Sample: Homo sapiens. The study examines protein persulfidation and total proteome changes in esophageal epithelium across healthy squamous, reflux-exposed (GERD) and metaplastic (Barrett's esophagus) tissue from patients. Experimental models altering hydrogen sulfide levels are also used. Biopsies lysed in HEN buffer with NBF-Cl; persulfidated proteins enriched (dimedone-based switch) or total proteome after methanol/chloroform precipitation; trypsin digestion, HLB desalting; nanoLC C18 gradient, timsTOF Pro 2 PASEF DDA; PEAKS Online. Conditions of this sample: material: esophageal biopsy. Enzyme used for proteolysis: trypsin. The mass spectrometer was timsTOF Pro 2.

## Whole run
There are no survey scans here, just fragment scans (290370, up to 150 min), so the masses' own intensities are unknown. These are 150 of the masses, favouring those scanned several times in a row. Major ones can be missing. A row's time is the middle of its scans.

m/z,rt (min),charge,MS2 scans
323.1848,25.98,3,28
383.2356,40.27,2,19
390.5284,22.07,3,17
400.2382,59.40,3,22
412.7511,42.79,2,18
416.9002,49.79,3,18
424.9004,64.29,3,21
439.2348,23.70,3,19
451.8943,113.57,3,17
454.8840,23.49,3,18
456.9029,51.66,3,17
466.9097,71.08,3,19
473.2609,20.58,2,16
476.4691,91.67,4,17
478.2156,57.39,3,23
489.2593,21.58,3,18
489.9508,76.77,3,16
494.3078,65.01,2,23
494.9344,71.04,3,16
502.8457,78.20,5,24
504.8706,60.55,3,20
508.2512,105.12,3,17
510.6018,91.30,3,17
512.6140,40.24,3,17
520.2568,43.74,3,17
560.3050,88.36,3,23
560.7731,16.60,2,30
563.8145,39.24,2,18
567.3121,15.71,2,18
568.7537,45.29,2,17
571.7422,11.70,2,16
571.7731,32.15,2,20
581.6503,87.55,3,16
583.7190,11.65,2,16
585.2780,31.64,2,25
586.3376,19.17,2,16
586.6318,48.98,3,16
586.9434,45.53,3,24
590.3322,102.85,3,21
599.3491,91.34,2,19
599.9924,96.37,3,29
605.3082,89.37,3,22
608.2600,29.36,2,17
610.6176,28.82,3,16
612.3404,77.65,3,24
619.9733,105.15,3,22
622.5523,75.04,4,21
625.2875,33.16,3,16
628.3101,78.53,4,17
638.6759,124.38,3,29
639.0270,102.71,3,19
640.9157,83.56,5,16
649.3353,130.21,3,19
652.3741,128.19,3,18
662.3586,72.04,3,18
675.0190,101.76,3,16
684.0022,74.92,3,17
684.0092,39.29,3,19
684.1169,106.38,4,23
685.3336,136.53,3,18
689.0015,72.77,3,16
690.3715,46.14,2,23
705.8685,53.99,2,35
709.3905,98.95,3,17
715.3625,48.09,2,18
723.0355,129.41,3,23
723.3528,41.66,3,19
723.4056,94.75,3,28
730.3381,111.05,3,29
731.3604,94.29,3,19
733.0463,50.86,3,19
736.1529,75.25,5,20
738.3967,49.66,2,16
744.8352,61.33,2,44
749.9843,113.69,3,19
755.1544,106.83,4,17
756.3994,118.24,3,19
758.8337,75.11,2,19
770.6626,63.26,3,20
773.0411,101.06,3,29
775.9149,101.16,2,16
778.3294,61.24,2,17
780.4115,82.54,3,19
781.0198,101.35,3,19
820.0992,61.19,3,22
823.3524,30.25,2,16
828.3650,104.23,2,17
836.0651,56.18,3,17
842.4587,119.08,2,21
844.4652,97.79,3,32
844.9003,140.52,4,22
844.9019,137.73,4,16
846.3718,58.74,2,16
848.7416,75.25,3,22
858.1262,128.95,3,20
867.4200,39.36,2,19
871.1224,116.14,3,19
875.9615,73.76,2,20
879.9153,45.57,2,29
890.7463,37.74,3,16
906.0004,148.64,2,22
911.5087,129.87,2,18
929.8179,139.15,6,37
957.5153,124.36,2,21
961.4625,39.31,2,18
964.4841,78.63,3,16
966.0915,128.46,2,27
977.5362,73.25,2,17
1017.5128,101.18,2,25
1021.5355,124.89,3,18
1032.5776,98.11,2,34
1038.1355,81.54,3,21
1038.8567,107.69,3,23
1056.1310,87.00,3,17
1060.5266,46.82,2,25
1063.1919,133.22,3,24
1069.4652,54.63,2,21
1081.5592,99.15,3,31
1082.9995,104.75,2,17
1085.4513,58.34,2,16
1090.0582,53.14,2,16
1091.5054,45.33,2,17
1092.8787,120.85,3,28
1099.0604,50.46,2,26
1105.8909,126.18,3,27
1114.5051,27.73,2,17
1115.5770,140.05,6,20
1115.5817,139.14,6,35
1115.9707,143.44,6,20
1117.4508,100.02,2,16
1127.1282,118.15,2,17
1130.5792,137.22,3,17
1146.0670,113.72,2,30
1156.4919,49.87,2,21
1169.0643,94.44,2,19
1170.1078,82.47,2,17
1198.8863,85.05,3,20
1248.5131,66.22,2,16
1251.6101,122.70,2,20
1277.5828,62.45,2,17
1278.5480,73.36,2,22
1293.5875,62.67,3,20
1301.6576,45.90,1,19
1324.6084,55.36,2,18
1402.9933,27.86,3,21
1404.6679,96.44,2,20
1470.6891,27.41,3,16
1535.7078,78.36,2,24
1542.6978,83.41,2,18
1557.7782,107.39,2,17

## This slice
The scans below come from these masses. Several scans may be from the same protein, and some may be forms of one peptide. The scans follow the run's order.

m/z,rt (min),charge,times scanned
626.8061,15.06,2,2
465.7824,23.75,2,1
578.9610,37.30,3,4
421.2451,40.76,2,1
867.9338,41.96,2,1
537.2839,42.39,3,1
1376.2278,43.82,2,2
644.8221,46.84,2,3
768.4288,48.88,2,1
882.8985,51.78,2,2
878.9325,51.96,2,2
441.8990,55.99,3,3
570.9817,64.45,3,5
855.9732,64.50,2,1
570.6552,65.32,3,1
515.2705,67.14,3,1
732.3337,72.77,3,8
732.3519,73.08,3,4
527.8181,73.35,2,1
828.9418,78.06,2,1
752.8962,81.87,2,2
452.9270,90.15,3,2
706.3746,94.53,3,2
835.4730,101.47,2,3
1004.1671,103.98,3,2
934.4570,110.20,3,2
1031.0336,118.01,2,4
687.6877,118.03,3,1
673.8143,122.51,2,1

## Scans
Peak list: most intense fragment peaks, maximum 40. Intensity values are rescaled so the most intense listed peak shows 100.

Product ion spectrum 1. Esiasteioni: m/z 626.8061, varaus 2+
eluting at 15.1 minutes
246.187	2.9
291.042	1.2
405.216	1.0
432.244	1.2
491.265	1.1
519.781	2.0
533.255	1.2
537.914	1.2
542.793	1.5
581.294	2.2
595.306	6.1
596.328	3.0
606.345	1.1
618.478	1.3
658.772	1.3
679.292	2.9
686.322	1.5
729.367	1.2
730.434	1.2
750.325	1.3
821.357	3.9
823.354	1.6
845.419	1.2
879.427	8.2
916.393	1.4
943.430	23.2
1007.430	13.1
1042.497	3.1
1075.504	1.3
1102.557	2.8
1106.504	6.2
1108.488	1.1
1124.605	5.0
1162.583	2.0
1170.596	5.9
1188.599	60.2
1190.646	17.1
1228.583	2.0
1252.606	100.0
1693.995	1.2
Fragment annotation:
precursor	1252.61
b9-CH4SO	943.43
b9	1007.43
b10	1106.50
b7	821.36
b10-CH4SO	1042.50
b5	679.29
b6	750.33
y4	432.24
Call: RM[Oxidation]M[Oxidation]EVAAADVK
Probability: 90%

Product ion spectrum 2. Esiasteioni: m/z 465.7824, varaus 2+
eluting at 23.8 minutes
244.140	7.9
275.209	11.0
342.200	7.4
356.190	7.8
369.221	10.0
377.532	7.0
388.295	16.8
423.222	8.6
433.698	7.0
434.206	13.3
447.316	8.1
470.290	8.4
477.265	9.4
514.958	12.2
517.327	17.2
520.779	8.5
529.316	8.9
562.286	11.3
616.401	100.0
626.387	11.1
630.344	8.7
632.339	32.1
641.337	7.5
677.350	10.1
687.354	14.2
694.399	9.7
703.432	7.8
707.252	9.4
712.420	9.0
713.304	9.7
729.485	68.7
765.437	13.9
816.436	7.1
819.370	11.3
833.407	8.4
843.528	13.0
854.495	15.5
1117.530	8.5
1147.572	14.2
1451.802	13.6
Fragment annotation:
y5	616.40
y6	729.49
y4	517.33
y3	388.30
y7	843.53
y2	275.21
internal IVE	342.20
Call: SNIVELKK
Probability: 99%

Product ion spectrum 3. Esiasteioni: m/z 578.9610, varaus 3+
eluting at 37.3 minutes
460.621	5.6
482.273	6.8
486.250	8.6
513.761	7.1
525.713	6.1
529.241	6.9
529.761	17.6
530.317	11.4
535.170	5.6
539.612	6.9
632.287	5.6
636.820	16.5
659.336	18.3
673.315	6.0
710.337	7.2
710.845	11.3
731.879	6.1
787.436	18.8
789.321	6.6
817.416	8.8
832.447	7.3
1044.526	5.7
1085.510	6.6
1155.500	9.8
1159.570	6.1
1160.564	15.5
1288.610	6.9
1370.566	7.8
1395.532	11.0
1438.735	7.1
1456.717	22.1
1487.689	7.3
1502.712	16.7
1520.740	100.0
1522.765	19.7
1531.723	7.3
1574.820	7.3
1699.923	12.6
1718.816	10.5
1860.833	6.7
Fragment annotation:
y12	1520.74
y12-CH4SO	1456.72
y6	787.44
y5	659.34
b9-H2O^2+	529.76
y12-H2O	1502.71
y10^2+	636.82
y11^2+ isotope	710.85
y13^2+	817.42
y11^2+	710.34
y8-H2O^2+	513.76
y9	1159.57
b6-H2O	673.32
y8	1044.53
Call: TITM[Oxidation]LDEQKEQLNR
Probability: 99%

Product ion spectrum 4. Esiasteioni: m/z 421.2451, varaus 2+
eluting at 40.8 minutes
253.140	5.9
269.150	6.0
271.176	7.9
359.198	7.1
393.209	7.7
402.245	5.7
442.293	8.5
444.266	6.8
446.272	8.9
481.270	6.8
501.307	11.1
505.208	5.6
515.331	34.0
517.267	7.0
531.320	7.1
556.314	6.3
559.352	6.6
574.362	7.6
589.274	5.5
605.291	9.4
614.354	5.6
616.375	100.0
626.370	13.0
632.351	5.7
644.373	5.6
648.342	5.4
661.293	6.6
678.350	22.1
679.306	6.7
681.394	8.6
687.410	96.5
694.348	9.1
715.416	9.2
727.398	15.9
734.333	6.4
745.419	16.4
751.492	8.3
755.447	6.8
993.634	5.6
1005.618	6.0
Fragment annotation:
y6	616.38
y7	687.41
y4	446.27
y2-NH3	271.18
y5	559.35
Call: GPAGLASLR
Probability: 98%

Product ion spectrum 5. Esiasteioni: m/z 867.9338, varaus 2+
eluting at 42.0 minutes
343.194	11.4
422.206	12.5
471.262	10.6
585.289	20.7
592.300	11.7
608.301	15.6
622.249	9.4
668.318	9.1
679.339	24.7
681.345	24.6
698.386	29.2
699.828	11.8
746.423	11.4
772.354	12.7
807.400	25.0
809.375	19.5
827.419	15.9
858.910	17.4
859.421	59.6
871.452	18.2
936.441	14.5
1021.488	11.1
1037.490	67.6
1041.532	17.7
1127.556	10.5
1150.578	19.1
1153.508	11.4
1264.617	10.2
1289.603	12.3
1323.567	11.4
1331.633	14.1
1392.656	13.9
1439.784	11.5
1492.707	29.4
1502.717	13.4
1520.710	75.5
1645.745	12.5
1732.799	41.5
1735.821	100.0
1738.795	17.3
Fragment annotation:
y13	1520.71
y9	1037.49
precursor-NH3^2+	859.42
b6	698.39
y7	807.40
y6	679.34
b6-NH3	681.35
b5	585.29
y10	1150.58
y5	608.30
y8	936.44
y12	1392.66
y13-H2O	1502.72
y3	422.21
b3	343.19
b4	471.26
b10	1127.56
y11	1264.62
Call: TIQQNITEQASVM[Oxidation]QK
Probability: 99%

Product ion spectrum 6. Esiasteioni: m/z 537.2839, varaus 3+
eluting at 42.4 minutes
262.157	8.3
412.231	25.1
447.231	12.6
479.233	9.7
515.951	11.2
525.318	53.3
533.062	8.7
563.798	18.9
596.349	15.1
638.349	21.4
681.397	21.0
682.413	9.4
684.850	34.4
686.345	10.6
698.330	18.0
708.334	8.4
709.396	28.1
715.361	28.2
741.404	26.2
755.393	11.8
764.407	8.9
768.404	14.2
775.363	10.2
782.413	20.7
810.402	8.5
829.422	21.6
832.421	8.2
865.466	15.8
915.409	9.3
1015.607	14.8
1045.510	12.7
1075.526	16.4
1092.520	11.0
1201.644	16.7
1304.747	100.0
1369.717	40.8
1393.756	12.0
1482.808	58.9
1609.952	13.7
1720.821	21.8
Fragment annotation:
y5	525.32
y13^2+	684.85
y14-CH4SO^2+	709.40
y14^2+	741.40
y4	412.23
b7	681.40
y8	782.41
y6	596.35
y15-NH3^2+	768.40
precursor-CH4SO^3+	515.95
y8-H2O	764.41
Call: GALSRPVM[Oxidation]EGALGT[Dehydrated]PR
Probability: 35%

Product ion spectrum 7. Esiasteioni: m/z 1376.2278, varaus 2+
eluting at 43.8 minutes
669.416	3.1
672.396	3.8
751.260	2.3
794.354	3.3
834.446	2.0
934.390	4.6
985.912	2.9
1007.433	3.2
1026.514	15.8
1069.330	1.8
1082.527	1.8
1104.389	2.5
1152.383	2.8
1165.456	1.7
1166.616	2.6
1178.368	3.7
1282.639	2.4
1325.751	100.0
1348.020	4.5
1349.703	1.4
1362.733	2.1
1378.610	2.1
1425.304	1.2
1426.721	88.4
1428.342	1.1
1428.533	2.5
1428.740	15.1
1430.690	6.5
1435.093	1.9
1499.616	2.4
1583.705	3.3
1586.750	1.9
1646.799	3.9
Fragment annotation: no ion series assigned
Call: unknown

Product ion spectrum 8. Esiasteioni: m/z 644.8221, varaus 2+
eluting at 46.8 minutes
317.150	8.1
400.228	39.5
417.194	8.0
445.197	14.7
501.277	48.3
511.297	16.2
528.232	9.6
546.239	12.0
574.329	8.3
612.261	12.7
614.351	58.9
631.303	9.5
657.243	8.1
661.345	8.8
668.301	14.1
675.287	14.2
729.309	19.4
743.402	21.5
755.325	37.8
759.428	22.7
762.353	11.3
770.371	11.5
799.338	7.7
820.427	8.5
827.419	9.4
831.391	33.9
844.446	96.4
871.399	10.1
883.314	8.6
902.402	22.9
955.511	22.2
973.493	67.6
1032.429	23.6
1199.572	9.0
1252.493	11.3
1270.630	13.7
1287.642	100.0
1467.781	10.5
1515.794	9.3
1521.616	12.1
Fragment annotation:
y7	844.45
y8	973.49
y5	614.35
y4	501.28
y3	400.23
y6	743.40
b4	445.20
b6	675.29
b5	546.24
b8-H2O	871.40
b5-H2O	528.23
y7-NH3	827.42
a4	417.19
Call: SDIETELTPQR
Probability: 99%

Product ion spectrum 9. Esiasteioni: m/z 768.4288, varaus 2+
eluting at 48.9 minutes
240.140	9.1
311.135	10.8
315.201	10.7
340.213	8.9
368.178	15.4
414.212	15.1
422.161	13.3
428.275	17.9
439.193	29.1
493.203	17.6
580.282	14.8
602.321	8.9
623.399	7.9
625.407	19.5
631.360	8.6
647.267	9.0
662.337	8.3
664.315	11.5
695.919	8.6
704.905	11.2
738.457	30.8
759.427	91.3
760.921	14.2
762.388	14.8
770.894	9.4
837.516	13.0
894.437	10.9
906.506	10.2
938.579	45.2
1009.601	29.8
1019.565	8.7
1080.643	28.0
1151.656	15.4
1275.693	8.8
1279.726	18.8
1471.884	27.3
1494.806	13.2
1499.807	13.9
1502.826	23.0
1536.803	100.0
Fragment annotation:
precursor-H2O^2+	759.43
y9	938.58
y7	738.46
y10	1009.60
b4-NH3	439.19
y11	1080.64
y13	1279.73
y12	1151.66
b6-H2O	580.28
y8	837.52
b9-H2O	894.44
y3	315.20
b13-NH3	1275.69
y13-H2O^2+	631.36
Call: QQQAAATVNPVLAPK
Probability: 99%

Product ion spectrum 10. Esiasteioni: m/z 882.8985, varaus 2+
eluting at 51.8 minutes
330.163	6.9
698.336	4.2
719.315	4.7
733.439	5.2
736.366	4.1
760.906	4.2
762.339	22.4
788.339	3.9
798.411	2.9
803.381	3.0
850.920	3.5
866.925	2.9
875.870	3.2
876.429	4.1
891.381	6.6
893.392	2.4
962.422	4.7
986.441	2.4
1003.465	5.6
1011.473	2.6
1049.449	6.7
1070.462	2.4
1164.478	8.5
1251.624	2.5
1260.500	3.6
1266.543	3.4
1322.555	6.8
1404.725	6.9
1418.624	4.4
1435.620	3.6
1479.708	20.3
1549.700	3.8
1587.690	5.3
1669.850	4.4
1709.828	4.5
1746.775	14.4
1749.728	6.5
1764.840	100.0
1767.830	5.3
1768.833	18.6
Fragment annotation:
y6	762.34
y10	1164.48
b3	330.16
y12	1322.56
y9	1049.45
y7	891.38
b10	1003.47
y8	962.42
y13-NH3	1418.62
b7-H2O	698.34
y13	1435.62
b8	803.38
Call: SELLGTDSAEPEM[Oxidation]DVR
Probability: 90%

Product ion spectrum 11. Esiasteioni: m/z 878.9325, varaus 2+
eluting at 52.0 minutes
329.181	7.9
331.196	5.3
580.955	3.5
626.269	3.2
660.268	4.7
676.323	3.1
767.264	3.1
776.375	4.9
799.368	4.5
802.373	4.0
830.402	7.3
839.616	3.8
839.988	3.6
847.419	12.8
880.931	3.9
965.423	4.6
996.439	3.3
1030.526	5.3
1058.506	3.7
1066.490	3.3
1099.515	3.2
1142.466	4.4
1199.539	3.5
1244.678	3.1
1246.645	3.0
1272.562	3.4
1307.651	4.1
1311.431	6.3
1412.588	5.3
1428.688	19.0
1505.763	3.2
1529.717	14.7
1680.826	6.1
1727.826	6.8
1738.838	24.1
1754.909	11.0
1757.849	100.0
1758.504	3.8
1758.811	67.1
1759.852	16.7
Fragment annotation:
y14	1428.69
y15	1529.72
b3	329.18
y10	1030.53
y3	331.20
Call: QVTPDGESDEVGVIPSK
Probability: 90%

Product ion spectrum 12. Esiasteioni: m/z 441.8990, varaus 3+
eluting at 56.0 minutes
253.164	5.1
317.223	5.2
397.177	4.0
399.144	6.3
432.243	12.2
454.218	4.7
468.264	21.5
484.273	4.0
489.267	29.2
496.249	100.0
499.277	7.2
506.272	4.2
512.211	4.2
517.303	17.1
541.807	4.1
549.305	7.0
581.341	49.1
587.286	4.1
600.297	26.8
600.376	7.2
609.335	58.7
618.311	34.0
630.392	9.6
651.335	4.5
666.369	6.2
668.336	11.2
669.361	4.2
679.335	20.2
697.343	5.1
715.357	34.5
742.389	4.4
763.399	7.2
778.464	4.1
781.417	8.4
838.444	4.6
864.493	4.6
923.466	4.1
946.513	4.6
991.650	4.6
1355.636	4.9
Fragment annotation:
b4	496.25
b5	609.34
a5	581.34
y7	715.36
y6	618.31
y5	489.27
y6-H2O	600.30
y4	432.24
y3	317.22
y7-H2O	697.34
y9-NH3^2+	484.27
Call: [Glu->pyro-Glu]-EDLRLPEGDLGK
Probability: 70%

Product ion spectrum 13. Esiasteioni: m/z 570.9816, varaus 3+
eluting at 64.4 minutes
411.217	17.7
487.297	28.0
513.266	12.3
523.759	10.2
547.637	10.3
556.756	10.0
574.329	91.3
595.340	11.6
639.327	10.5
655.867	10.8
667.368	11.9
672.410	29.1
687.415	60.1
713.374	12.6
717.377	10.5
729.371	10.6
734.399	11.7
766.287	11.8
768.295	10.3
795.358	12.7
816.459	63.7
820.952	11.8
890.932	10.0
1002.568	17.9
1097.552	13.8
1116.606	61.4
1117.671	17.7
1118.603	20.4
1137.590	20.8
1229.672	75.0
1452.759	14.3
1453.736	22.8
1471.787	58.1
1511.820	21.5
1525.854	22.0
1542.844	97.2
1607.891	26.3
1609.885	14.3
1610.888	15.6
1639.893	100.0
Fragment annotation:
y15	1639.89
y14	1542.84
y5	574.33
y11	1229.67
y7	816.46
y10	1116.61
y6	687.42
y13	1471.79
y4	487.30
b6	595.34
Call: APAEILN[Deamidated]GKEISAQIR
Probability: 65%

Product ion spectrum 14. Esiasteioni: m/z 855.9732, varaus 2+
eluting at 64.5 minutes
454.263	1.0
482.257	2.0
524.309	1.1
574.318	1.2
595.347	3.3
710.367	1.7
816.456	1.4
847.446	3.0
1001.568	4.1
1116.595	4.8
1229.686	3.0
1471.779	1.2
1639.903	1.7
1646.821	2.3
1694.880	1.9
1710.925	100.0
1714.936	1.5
Fragment annotation:
precursor	1710.93
y10	1116.60
y9	1001.57
b6	595.35
precursor-NH3^2+	847.45
y11	1229.69
b5	482.26
y15	1639.90
b7	710.37
y7	816.46
a5	454.26
Call: APAEILN[Deamidated]GKEISAQIR
Probability: 90%

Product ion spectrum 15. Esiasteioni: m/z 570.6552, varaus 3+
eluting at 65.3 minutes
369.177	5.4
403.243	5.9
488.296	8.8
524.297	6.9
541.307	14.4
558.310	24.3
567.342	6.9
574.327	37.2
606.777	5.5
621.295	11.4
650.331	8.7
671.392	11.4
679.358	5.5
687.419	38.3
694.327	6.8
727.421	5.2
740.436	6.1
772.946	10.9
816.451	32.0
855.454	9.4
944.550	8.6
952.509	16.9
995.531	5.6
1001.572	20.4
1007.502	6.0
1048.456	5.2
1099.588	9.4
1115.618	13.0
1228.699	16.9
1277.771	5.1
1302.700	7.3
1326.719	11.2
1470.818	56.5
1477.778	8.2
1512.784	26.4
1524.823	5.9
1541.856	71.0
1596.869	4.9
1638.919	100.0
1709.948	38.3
Against scan 14, this peptide measures about 0.99 Da lighter. Shared peaks include that scan's y7 and y9. Shifted by that mass: scan 14's y10 to 1115.62, y11 to 1228.70, y15 to 1638.92.
Fragment annotation:
y15	1638.92
y14	1541.86
y13	1470.82
y6	687.42
precursor	1709.95
y5	574.33
y7	816.45
y10^2+	558.31
y9	1001.57
y11	1228.70
y10	1115.62
y12^2+	671.39
y8	944.55
y14-NH3	1524.82
b4	369.18
Call: APAEILNGKEISAQIR
Probability: 99%

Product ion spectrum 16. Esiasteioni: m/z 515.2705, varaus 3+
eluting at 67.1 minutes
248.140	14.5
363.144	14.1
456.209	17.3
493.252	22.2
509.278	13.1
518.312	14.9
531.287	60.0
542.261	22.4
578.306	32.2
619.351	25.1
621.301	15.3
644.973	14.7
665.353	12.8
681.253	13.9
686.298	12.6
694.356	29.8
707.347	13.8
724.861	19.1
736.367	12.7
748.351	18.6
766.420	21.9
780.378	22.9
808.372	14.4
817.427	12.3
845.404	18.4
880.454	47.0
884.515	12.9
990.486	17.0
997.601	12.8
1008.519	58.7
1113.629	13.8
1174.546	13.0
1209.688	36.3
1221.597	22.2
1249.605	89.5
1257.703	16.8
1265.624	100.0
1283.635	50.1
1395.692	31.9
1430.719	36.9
Fragment annotation:
y10-H2O	1265.62
y8	1008.52
y10	1283.64
y7	880.45
y11	1430.72
y9^2+	578.31
y5	619.35
y6	766.42
y4	518.31
y11-NH3^2+	707.35
precursor-H2O^3+	509.28
Call: IFQFQNFTNTRK
Probability: 99%

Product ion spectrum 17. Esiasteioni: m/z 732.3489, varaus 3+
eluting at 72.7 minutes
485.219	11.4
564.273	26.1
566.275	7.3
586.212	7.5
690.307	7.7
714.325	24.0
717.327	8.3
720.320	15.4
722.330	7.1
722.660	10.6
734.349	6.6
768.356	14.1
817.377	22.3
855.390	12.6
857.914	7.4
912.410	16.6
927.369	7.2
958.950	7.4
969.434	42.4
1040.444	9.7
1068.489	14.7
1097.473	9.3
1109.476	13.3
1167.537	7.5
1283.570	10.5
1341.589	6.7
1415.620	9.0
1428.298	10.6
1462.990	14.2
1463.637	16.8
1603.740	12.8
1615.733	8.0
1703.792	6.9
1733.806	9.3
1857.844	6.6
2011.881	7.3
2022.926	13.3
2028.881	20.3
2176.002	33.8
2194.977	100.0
Fragment annotation: no ion series assigned
Call: no reliable match

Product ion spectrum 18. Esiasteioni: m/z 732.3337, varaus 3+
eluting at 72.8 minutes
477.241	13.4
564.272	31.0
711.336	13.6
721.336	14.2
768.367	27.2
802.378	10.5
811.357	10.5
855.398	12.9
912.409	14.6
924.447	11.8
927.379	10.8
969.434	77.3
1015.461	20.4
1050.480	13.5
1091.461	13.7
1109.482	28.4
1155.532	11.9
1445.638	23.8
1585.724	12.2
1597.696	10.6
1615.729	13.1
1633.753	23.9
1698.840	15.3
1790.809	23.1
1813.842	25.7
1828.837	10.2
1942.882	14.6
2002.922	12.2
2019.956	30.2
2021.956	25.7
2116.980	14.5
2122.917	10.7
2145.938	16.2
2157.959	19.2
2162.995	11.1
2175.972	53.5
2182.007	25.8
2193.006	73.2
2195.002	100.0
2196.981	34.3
Fragment annotation: no ion series assigned
Call: no peptide assigned

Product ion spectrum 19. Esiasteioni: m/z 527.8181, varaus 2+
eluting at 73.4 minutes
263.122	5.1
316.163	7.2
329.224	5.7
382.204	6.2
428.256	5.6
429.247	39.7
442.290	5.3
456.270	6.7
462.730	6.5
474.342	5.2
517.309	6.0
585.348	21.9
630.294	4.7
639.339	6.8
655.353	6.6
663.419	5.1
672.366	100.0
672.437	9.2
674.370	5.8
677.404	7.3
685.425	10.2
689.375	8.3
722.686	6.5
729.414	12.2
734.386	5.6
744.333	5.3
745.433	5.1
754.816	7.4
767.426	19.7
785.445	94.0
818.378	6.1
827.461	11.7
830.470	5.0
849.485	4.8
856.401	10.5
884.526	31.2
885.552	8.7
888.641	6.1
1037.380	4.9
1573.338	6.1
Fragment annotation: no ion series assigned
Call: no peptide assigned

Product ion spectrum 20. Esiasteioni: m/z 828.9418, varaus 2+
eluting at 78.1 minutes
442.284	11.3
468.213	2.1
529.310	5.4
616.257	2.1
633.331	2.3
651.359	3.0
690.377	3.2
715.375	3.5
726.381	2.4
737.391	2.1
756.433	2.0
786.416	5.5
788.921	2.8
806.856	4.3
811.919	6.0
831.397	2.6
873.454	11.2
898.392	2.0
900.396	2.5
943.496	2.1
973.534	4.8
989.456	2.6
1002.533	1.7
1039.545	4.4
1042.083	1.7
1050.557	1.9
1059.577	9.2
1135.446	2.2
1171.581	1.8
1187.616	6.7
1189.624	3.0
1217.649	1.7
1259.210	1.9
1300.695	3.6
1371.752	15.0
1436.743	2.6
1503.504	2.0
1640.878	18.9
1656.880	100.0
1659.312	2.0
Fragment annotation:
precursor	1656.88
y12	1371.75
y7	873.45
y9	1059.58
y10	1187.62
y6	786.42
y4	529.31
y11	1300.70
y5	715.38
Call: WVAIQSVSAWPEKR
Probability: 99%

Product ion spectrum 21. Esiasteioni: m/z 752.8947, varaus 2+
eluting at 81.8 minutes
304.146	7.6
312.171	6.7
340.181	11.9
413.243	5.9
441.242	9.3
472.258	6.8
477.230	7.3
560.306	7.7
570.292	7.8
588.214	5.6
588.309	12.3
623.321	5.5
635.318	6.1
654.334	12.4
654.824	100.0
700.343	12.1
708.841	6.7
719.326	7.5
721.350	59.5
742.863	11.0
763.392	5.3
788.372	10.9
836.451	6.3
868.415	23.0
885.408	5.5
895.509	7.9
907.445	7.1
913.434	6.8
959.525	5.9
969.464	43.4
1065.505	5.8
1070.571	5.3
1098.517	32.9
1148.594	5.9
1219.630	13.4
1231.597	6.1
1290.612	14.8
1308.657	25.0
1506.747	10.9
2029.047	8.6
Fragment annotation:
y6	721.35
y11	1219.63
y8	907.45
y10	1148.59
Call: WVAIQSVSAW[Trp->Kynurenin]PEK
Probability: 30%

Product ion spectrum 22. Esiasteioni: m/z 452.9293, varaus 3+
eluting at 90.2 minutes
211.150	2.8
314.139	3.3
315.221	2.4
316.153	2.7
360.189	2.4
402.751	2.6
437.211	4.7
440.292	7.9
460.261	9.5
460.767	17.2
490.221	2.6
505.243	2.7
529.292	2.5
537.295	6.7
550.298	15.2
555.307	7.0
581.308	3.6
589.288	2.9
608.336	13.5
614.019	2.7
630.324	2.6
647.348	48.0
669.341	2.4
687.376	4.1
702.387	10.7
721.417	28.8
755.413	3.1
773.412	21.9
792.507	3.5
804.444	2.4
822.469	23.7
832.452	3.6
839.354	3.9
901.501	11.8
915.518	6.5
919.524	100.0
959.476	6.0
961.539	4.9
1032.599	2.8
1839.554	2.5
Fragment annotation:
y8	919.52
y6	721.42
y7	822.47
y5	608.34
y8-H2O	901.50
y8^2+	460.26
internal PTLKD	555.31
y9	1032.60
y7-H2O	804.44
Call: NIPIPTLKDFAK
Probability: 90%

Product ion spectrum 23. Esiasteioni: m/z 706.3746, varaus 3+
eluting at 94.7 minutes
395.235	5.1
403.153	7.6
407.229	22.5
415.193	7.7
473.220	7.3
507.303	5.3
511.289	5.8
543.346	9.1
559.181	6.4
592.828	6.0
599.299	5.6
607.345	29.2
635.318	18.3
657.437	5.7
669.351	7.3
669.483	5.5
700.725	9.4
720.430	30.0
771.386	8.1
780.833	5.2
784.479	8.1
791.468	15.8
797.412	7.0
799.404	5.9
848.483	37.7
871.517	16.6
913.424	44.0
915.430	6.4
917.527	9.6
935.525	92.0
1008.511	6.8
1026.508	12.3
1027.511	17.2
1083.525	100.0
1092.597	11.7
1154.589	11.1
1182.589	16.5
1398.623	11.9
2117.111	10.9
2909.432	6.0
Fragment annotation:
b11	1083.53
y9	935.53
b9	913.42
y8	848.48
y6	720.43
y5	607.35
y3	407.23
b13^2+	635.32
y9-CH4SO	871.52
b12	1182.59
y7	791.47
b10	1026.51
precursor	2117.11
y5-CH4SO	543.35
b7	669.35
b17-H2O^2+	797.41
b10-H2O	1008.51
b5	511.29
Call: KGEPVSAEDLGVSGALTVLM[Oxidation]K
Probability: 99%

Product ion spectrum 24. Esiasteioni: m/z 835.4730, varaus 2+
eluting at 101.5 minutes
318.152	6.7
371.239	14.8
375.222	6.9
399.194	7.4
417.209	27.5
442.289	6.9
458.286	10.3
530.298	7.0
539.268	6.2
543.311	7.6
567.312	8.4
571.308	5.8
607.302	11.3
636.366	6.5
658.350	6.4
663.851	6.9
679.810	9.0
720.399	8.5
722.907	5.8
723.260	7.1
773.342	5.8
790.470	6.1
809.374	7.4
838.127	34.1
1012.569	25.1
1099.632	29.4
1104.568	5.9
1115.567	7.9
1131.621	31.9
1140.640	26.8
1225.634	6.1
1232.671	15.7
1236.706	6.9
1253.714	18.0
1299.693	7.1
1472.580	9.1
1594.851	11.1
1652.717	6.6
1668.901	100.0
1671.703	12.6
Fragment annotation:
b3	417.21
y10	1140.64
y9	1012.57
y11	1253.71
y3	371.24
b9	1115.57
b3-H2O	399.19
b11	1299.69
b4	530.30
y11-NH3	1236.71
b5	658.35
Call: VW[Dioxidation]VLQDQTLIAVPR
Probability: 40%

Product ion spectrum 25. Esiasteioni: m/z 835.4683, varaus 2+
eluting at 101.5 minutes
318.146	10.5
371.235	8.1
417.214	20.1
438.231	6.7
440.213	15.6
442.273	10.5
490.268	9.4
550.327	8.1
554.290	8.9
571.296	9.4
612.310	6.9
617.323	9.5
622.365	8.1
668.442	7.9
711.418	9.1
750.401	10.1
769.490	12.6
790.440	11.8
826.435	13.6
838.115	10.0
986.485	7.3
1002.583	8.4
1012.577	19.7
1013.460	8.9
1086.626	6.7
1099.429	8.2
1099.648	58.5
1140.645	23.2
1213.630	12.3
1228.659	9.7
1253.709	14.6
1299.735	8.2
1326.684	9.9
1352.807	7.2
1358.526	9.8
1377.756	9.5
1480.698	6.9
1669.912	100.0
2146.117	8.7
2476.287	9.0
Fragment annotation:
y10	1140.65
b3	417.21
y9	1012.58
y11	1253.71
y7	769.49
b2	318.15
y4	442.27
b10	1228.66
y3	371.24
y6	668.44
y12	1352.81
Call: VW[Dioxidation]VLQDQTLIAVPR
Probability: 90%

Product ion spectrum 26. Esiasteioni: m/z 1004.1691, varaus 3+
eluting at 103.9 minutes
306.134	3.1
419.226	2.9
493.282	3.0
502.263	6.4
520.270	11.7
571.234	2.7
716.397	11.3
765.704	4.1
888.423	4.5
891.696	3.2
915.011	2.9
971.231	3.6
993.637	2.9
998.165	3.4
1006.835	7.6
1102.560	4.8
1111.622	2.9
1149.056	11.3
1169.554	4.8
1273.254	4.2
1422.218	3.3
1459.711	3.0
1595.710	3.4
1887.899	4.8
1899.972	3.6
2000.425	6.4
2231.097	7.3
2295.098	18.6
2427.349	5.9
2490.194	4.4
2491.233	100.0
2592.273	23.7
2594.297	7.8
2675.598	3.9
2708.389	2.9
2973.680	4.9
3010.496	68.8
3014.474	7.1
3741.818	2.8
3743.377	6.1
Fragment annotation:
y24	2491.23
precursor	3010.50
y25	2592.27
y22	2295.10
b5	520.27
b7	716.40
y22-CH4SO	2231.10
b5-H2O	502.26
precursor-H2O^3+	998.17
b4	419.23
Call: ASFITPVPGGVGPMTVAM[Oxidation]LM[Dioxidation]QSTVESAKR
Probability: 15%
Also possible: ASFITPVP[Oxidation]GGVGPMTVAMLM[Dioxidation]QSTVESAKR (confidence 10%); ASFITPVPGGVGPM[Oxidation]TVAM[Dioxidation]LMQSTVESAKR (confidence 5%); ASFITPVPGGVGPM[Oxidation]TVAMLM[Dioxidation]QSTVESAKR (confidence 5%)

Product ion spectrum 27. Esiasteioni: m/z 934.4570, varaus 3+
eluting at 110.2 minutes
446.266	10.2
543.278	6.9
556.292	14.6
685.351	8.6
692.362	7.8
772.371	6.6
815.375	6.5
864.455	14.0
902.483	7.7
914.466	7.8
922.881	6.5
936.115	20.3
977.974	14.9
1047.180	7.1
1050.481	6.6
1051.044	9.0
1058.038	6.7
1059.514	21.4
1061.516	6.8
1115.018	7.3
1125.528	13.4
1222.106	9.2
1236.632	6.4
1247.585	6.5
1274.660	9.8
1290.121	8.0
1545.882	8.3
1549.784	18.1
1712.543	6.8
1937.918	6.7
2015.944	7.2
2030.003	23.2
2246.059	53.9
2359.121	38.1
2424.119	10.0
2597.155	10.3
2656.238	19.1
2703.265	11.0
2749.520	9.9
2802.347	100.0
Fragment annotation:
y20	2246.06
y21	2359.12
y18	2030.00
y14	1549.78
b5	556.29
y8	864.46
y4	446.27
b6	685.35
y6	692.36
y20-NH3^2+	1115.02
b17	1937.92
b7	772.37
y22^2+	1236.63
Call: VDDLLESYM[Oxidation]GIRDTELAATM[Oxidation]VELGK
Probability: 90%

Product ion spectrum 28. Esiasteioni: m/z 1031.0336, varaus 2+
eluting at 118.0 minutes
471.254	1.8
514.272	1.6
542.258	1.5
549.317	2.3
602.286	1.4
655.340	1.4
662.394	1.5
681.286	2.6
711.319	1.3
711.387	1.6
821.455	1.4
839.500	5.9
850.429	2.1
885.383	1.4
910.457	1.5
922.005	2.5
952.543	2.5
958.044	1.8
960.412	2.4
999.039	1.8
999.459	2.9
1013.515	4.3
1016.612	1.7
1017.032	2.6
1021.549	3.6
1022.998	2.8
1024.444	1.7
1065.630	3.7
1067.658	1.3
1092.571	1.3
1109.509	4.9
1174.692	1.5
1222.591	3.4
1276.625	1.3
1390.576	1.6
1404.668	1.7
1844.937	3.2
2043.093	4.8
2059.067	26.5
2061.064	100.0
Fragment annotation:
y10	1109.51
b10	1065.63
y11	1222.59
y6	681.29
b9	952.54
y17^2+	910.46
b6	655.34
b8-H2O	821.46
Call: LQN[Deamidated]GLQALLISDLSNM[Oxidation]EGK
Probability: 80%
Also possible: LQNGLQ[Deamidated]ALLISDLSNM[Oxidation]EGK (confidence 5%)

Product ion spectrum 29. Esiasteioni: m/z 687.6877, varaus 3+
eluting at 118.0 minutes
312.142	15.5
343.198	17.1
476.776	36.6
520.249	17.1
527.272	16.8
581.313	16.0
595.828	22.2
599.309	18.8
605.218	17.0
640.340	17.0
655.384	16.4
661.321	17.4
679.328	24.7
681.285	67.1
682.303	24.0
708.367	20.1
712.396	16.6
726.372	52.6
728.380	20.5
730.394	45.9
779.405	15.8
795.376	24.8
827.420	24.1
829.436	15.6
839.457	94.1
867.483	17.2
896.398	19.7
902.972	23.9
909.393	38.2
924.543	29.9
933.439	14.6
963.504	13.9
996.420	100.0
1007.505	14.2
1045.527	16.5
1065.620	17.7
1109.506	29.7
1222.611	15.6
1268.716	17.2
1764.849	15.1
Fragment annotation:
y9	996.42
b8	839.46
y6	681.29
b7	726.37
y8	909.39
y10	1109.51
b7-H2O	708.37
b10	1065.62
b5	527.27
Call: LQN[Deamidated]GLQALLISDLSNM[Oxidation]EGK
Probability: 80%
Also possible: LQ[Deamidated]NGLQALLISDLSNM[Oxidation]EGK (confidence 5%)

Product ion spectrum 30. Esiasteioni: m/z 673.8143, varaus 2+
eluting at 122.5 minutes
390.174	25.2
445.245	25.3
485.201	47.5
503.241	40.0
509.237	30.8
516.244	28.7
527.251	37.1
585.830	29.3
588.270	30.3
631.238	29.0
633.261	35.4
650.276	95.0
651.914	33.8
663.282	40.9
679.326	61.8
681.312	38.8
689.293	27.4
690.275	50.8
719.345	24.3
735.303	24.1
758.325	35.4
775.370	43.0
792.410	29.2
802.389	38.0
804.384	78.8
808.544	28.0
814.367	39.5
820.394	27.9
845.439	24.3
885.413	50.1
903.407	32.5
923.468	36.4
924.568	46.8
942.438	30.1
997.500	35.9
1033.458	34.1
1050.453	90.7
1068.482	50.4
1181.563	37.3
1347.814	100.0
Fragment annotation:
b6	650.28
b10-H2O	1050.45
b7-NH3	690.28
b10	1068.48
b5-H2O	485.20
b8-H2O	802.39
b11	1181.56
y4	527.25
b6-NH3	633.26
b9-H2O	903.41
y4-H2O	509.24
b8	820.39
b7-H2O	689.29
Call: ANTTDFGLTM[Oxidation]LF
Probability: 90%

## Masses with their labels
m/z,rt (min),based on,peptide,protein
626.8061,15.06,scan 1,RM[Oxidation]M[Oxidation]EVAAADVK,CNDP2
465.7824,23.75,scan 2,SNIVELKK,UACA
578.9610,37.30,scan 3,TITM[Oxidation]LDEQKEQLNR,SNAP23
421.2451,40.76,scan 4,GPAGLASLR,DUOX1
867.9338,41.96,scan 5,TIQQNITEQASVM[Oxidation]QK,VCPIP1
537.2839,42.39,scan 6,GALSRPVM[Oxidation]EGALGT[Dehydrated]PR (only a guess),"ANKRD35, if the peptide is right"
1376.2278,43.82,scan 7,unlabelled,-
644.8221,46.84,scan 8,SDIETELTPQR,DUOX1
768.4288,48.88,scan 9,QQQAAATVNPVLAPK,ANKRD35
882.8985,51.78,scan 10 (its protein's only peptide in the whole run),SELLGTDSAEPEM[Oxidation]DVR,USE1 (rests on one peptide)
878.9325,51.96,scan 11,QVTPDGESDEVGVIPSK,DLG1
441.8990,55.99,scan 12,[Glu->pyro-Glu]-EDLRLPEGDLGK (uncertain),"EIF5A (or a close relative), if the peptide is right"
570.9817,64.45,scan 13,APAEILN[Deamidated]GKEISAQIR (uncertain),"MTHFD1, if the peptide is right"
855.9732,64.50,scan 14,APAEILN[Deamidated]GKEISAQIR,MTHFD1
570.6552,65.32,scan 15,APAEILNGKEISAQIR,MTHFD1
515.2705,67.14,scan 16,IFQFQNFTNTRK,TSR1
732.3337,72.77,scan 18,unlabelled,-
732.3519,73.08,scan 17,unlabelled,-
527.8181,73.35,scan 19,unlabelled,-
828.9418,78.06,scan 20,WVAIQSVSAWPEKR,CNDP2
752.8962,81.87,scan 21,WVAIQSVSAW[Trp->Kynurenin]PEK (only a guess),"CNDP2, if the peptide is right"
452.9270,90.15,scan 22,NIPIPTLKDFAK,TMOD3
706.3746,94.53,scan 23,KGEPVSAEDLGVSGALTVLM[Oxidation]K,MTHFD1
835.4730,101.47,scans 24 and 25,VW[Dioxidation]VLQDQTLIAVPR,IL36A
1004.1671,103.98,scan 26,ASFITPVPGGVGPMTVAM[Oxidation]LM[Dioxidation]QSTVESAKR (only a guess),"MTHFD1, if the peptide is right"
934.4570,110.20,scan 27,VDDLLESYM[Oxidation]GIRDTELAATM[Oxidation]VELGK,GIPC1
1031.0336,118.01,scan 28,LQN[Deamidated]GLQALLISDLSNM[Oxidation]EGK (site uncertain),NRDC
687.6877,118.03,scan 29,LQN[Deamidated]GLQALLISDLSNM[Oxidation]EGK (site uncertain),NRDC
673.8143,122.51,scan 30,ANTTDFGLTM[Oxidation]LF,IL36A

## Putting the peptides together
- Scans 1 and 20: 2 peptides of Cytosolic non-specific dipeptidase (CNDP2, Q96KP4). These scans cover residues 25-38 and 43-53 of its 475 residues. Scan 21 may belong here too.
- Scans 4 and 8: 2 peptides of Dual oxidase 1 (DUOX1, Q9NRD9). These scans cover residues 85-93 and 975-985 of its 1551 residues.
- Scans 14, 15 and 23: 2 peptides of C-1-tetrahydrofolate synthase, cytoplasmic (MTHFD1, P11586). These scans cover residues 2-17 and 596-616 of its 935 residues. Scans 13 and 26 may belong here too.
- Scans 25 and 30: 2 peptides of Interleukin-36 alpha (IL36A, Q9UHA7). These scans cover residues 22-35 and 147-158 of its 158 residues. Scan 24 may belong here too.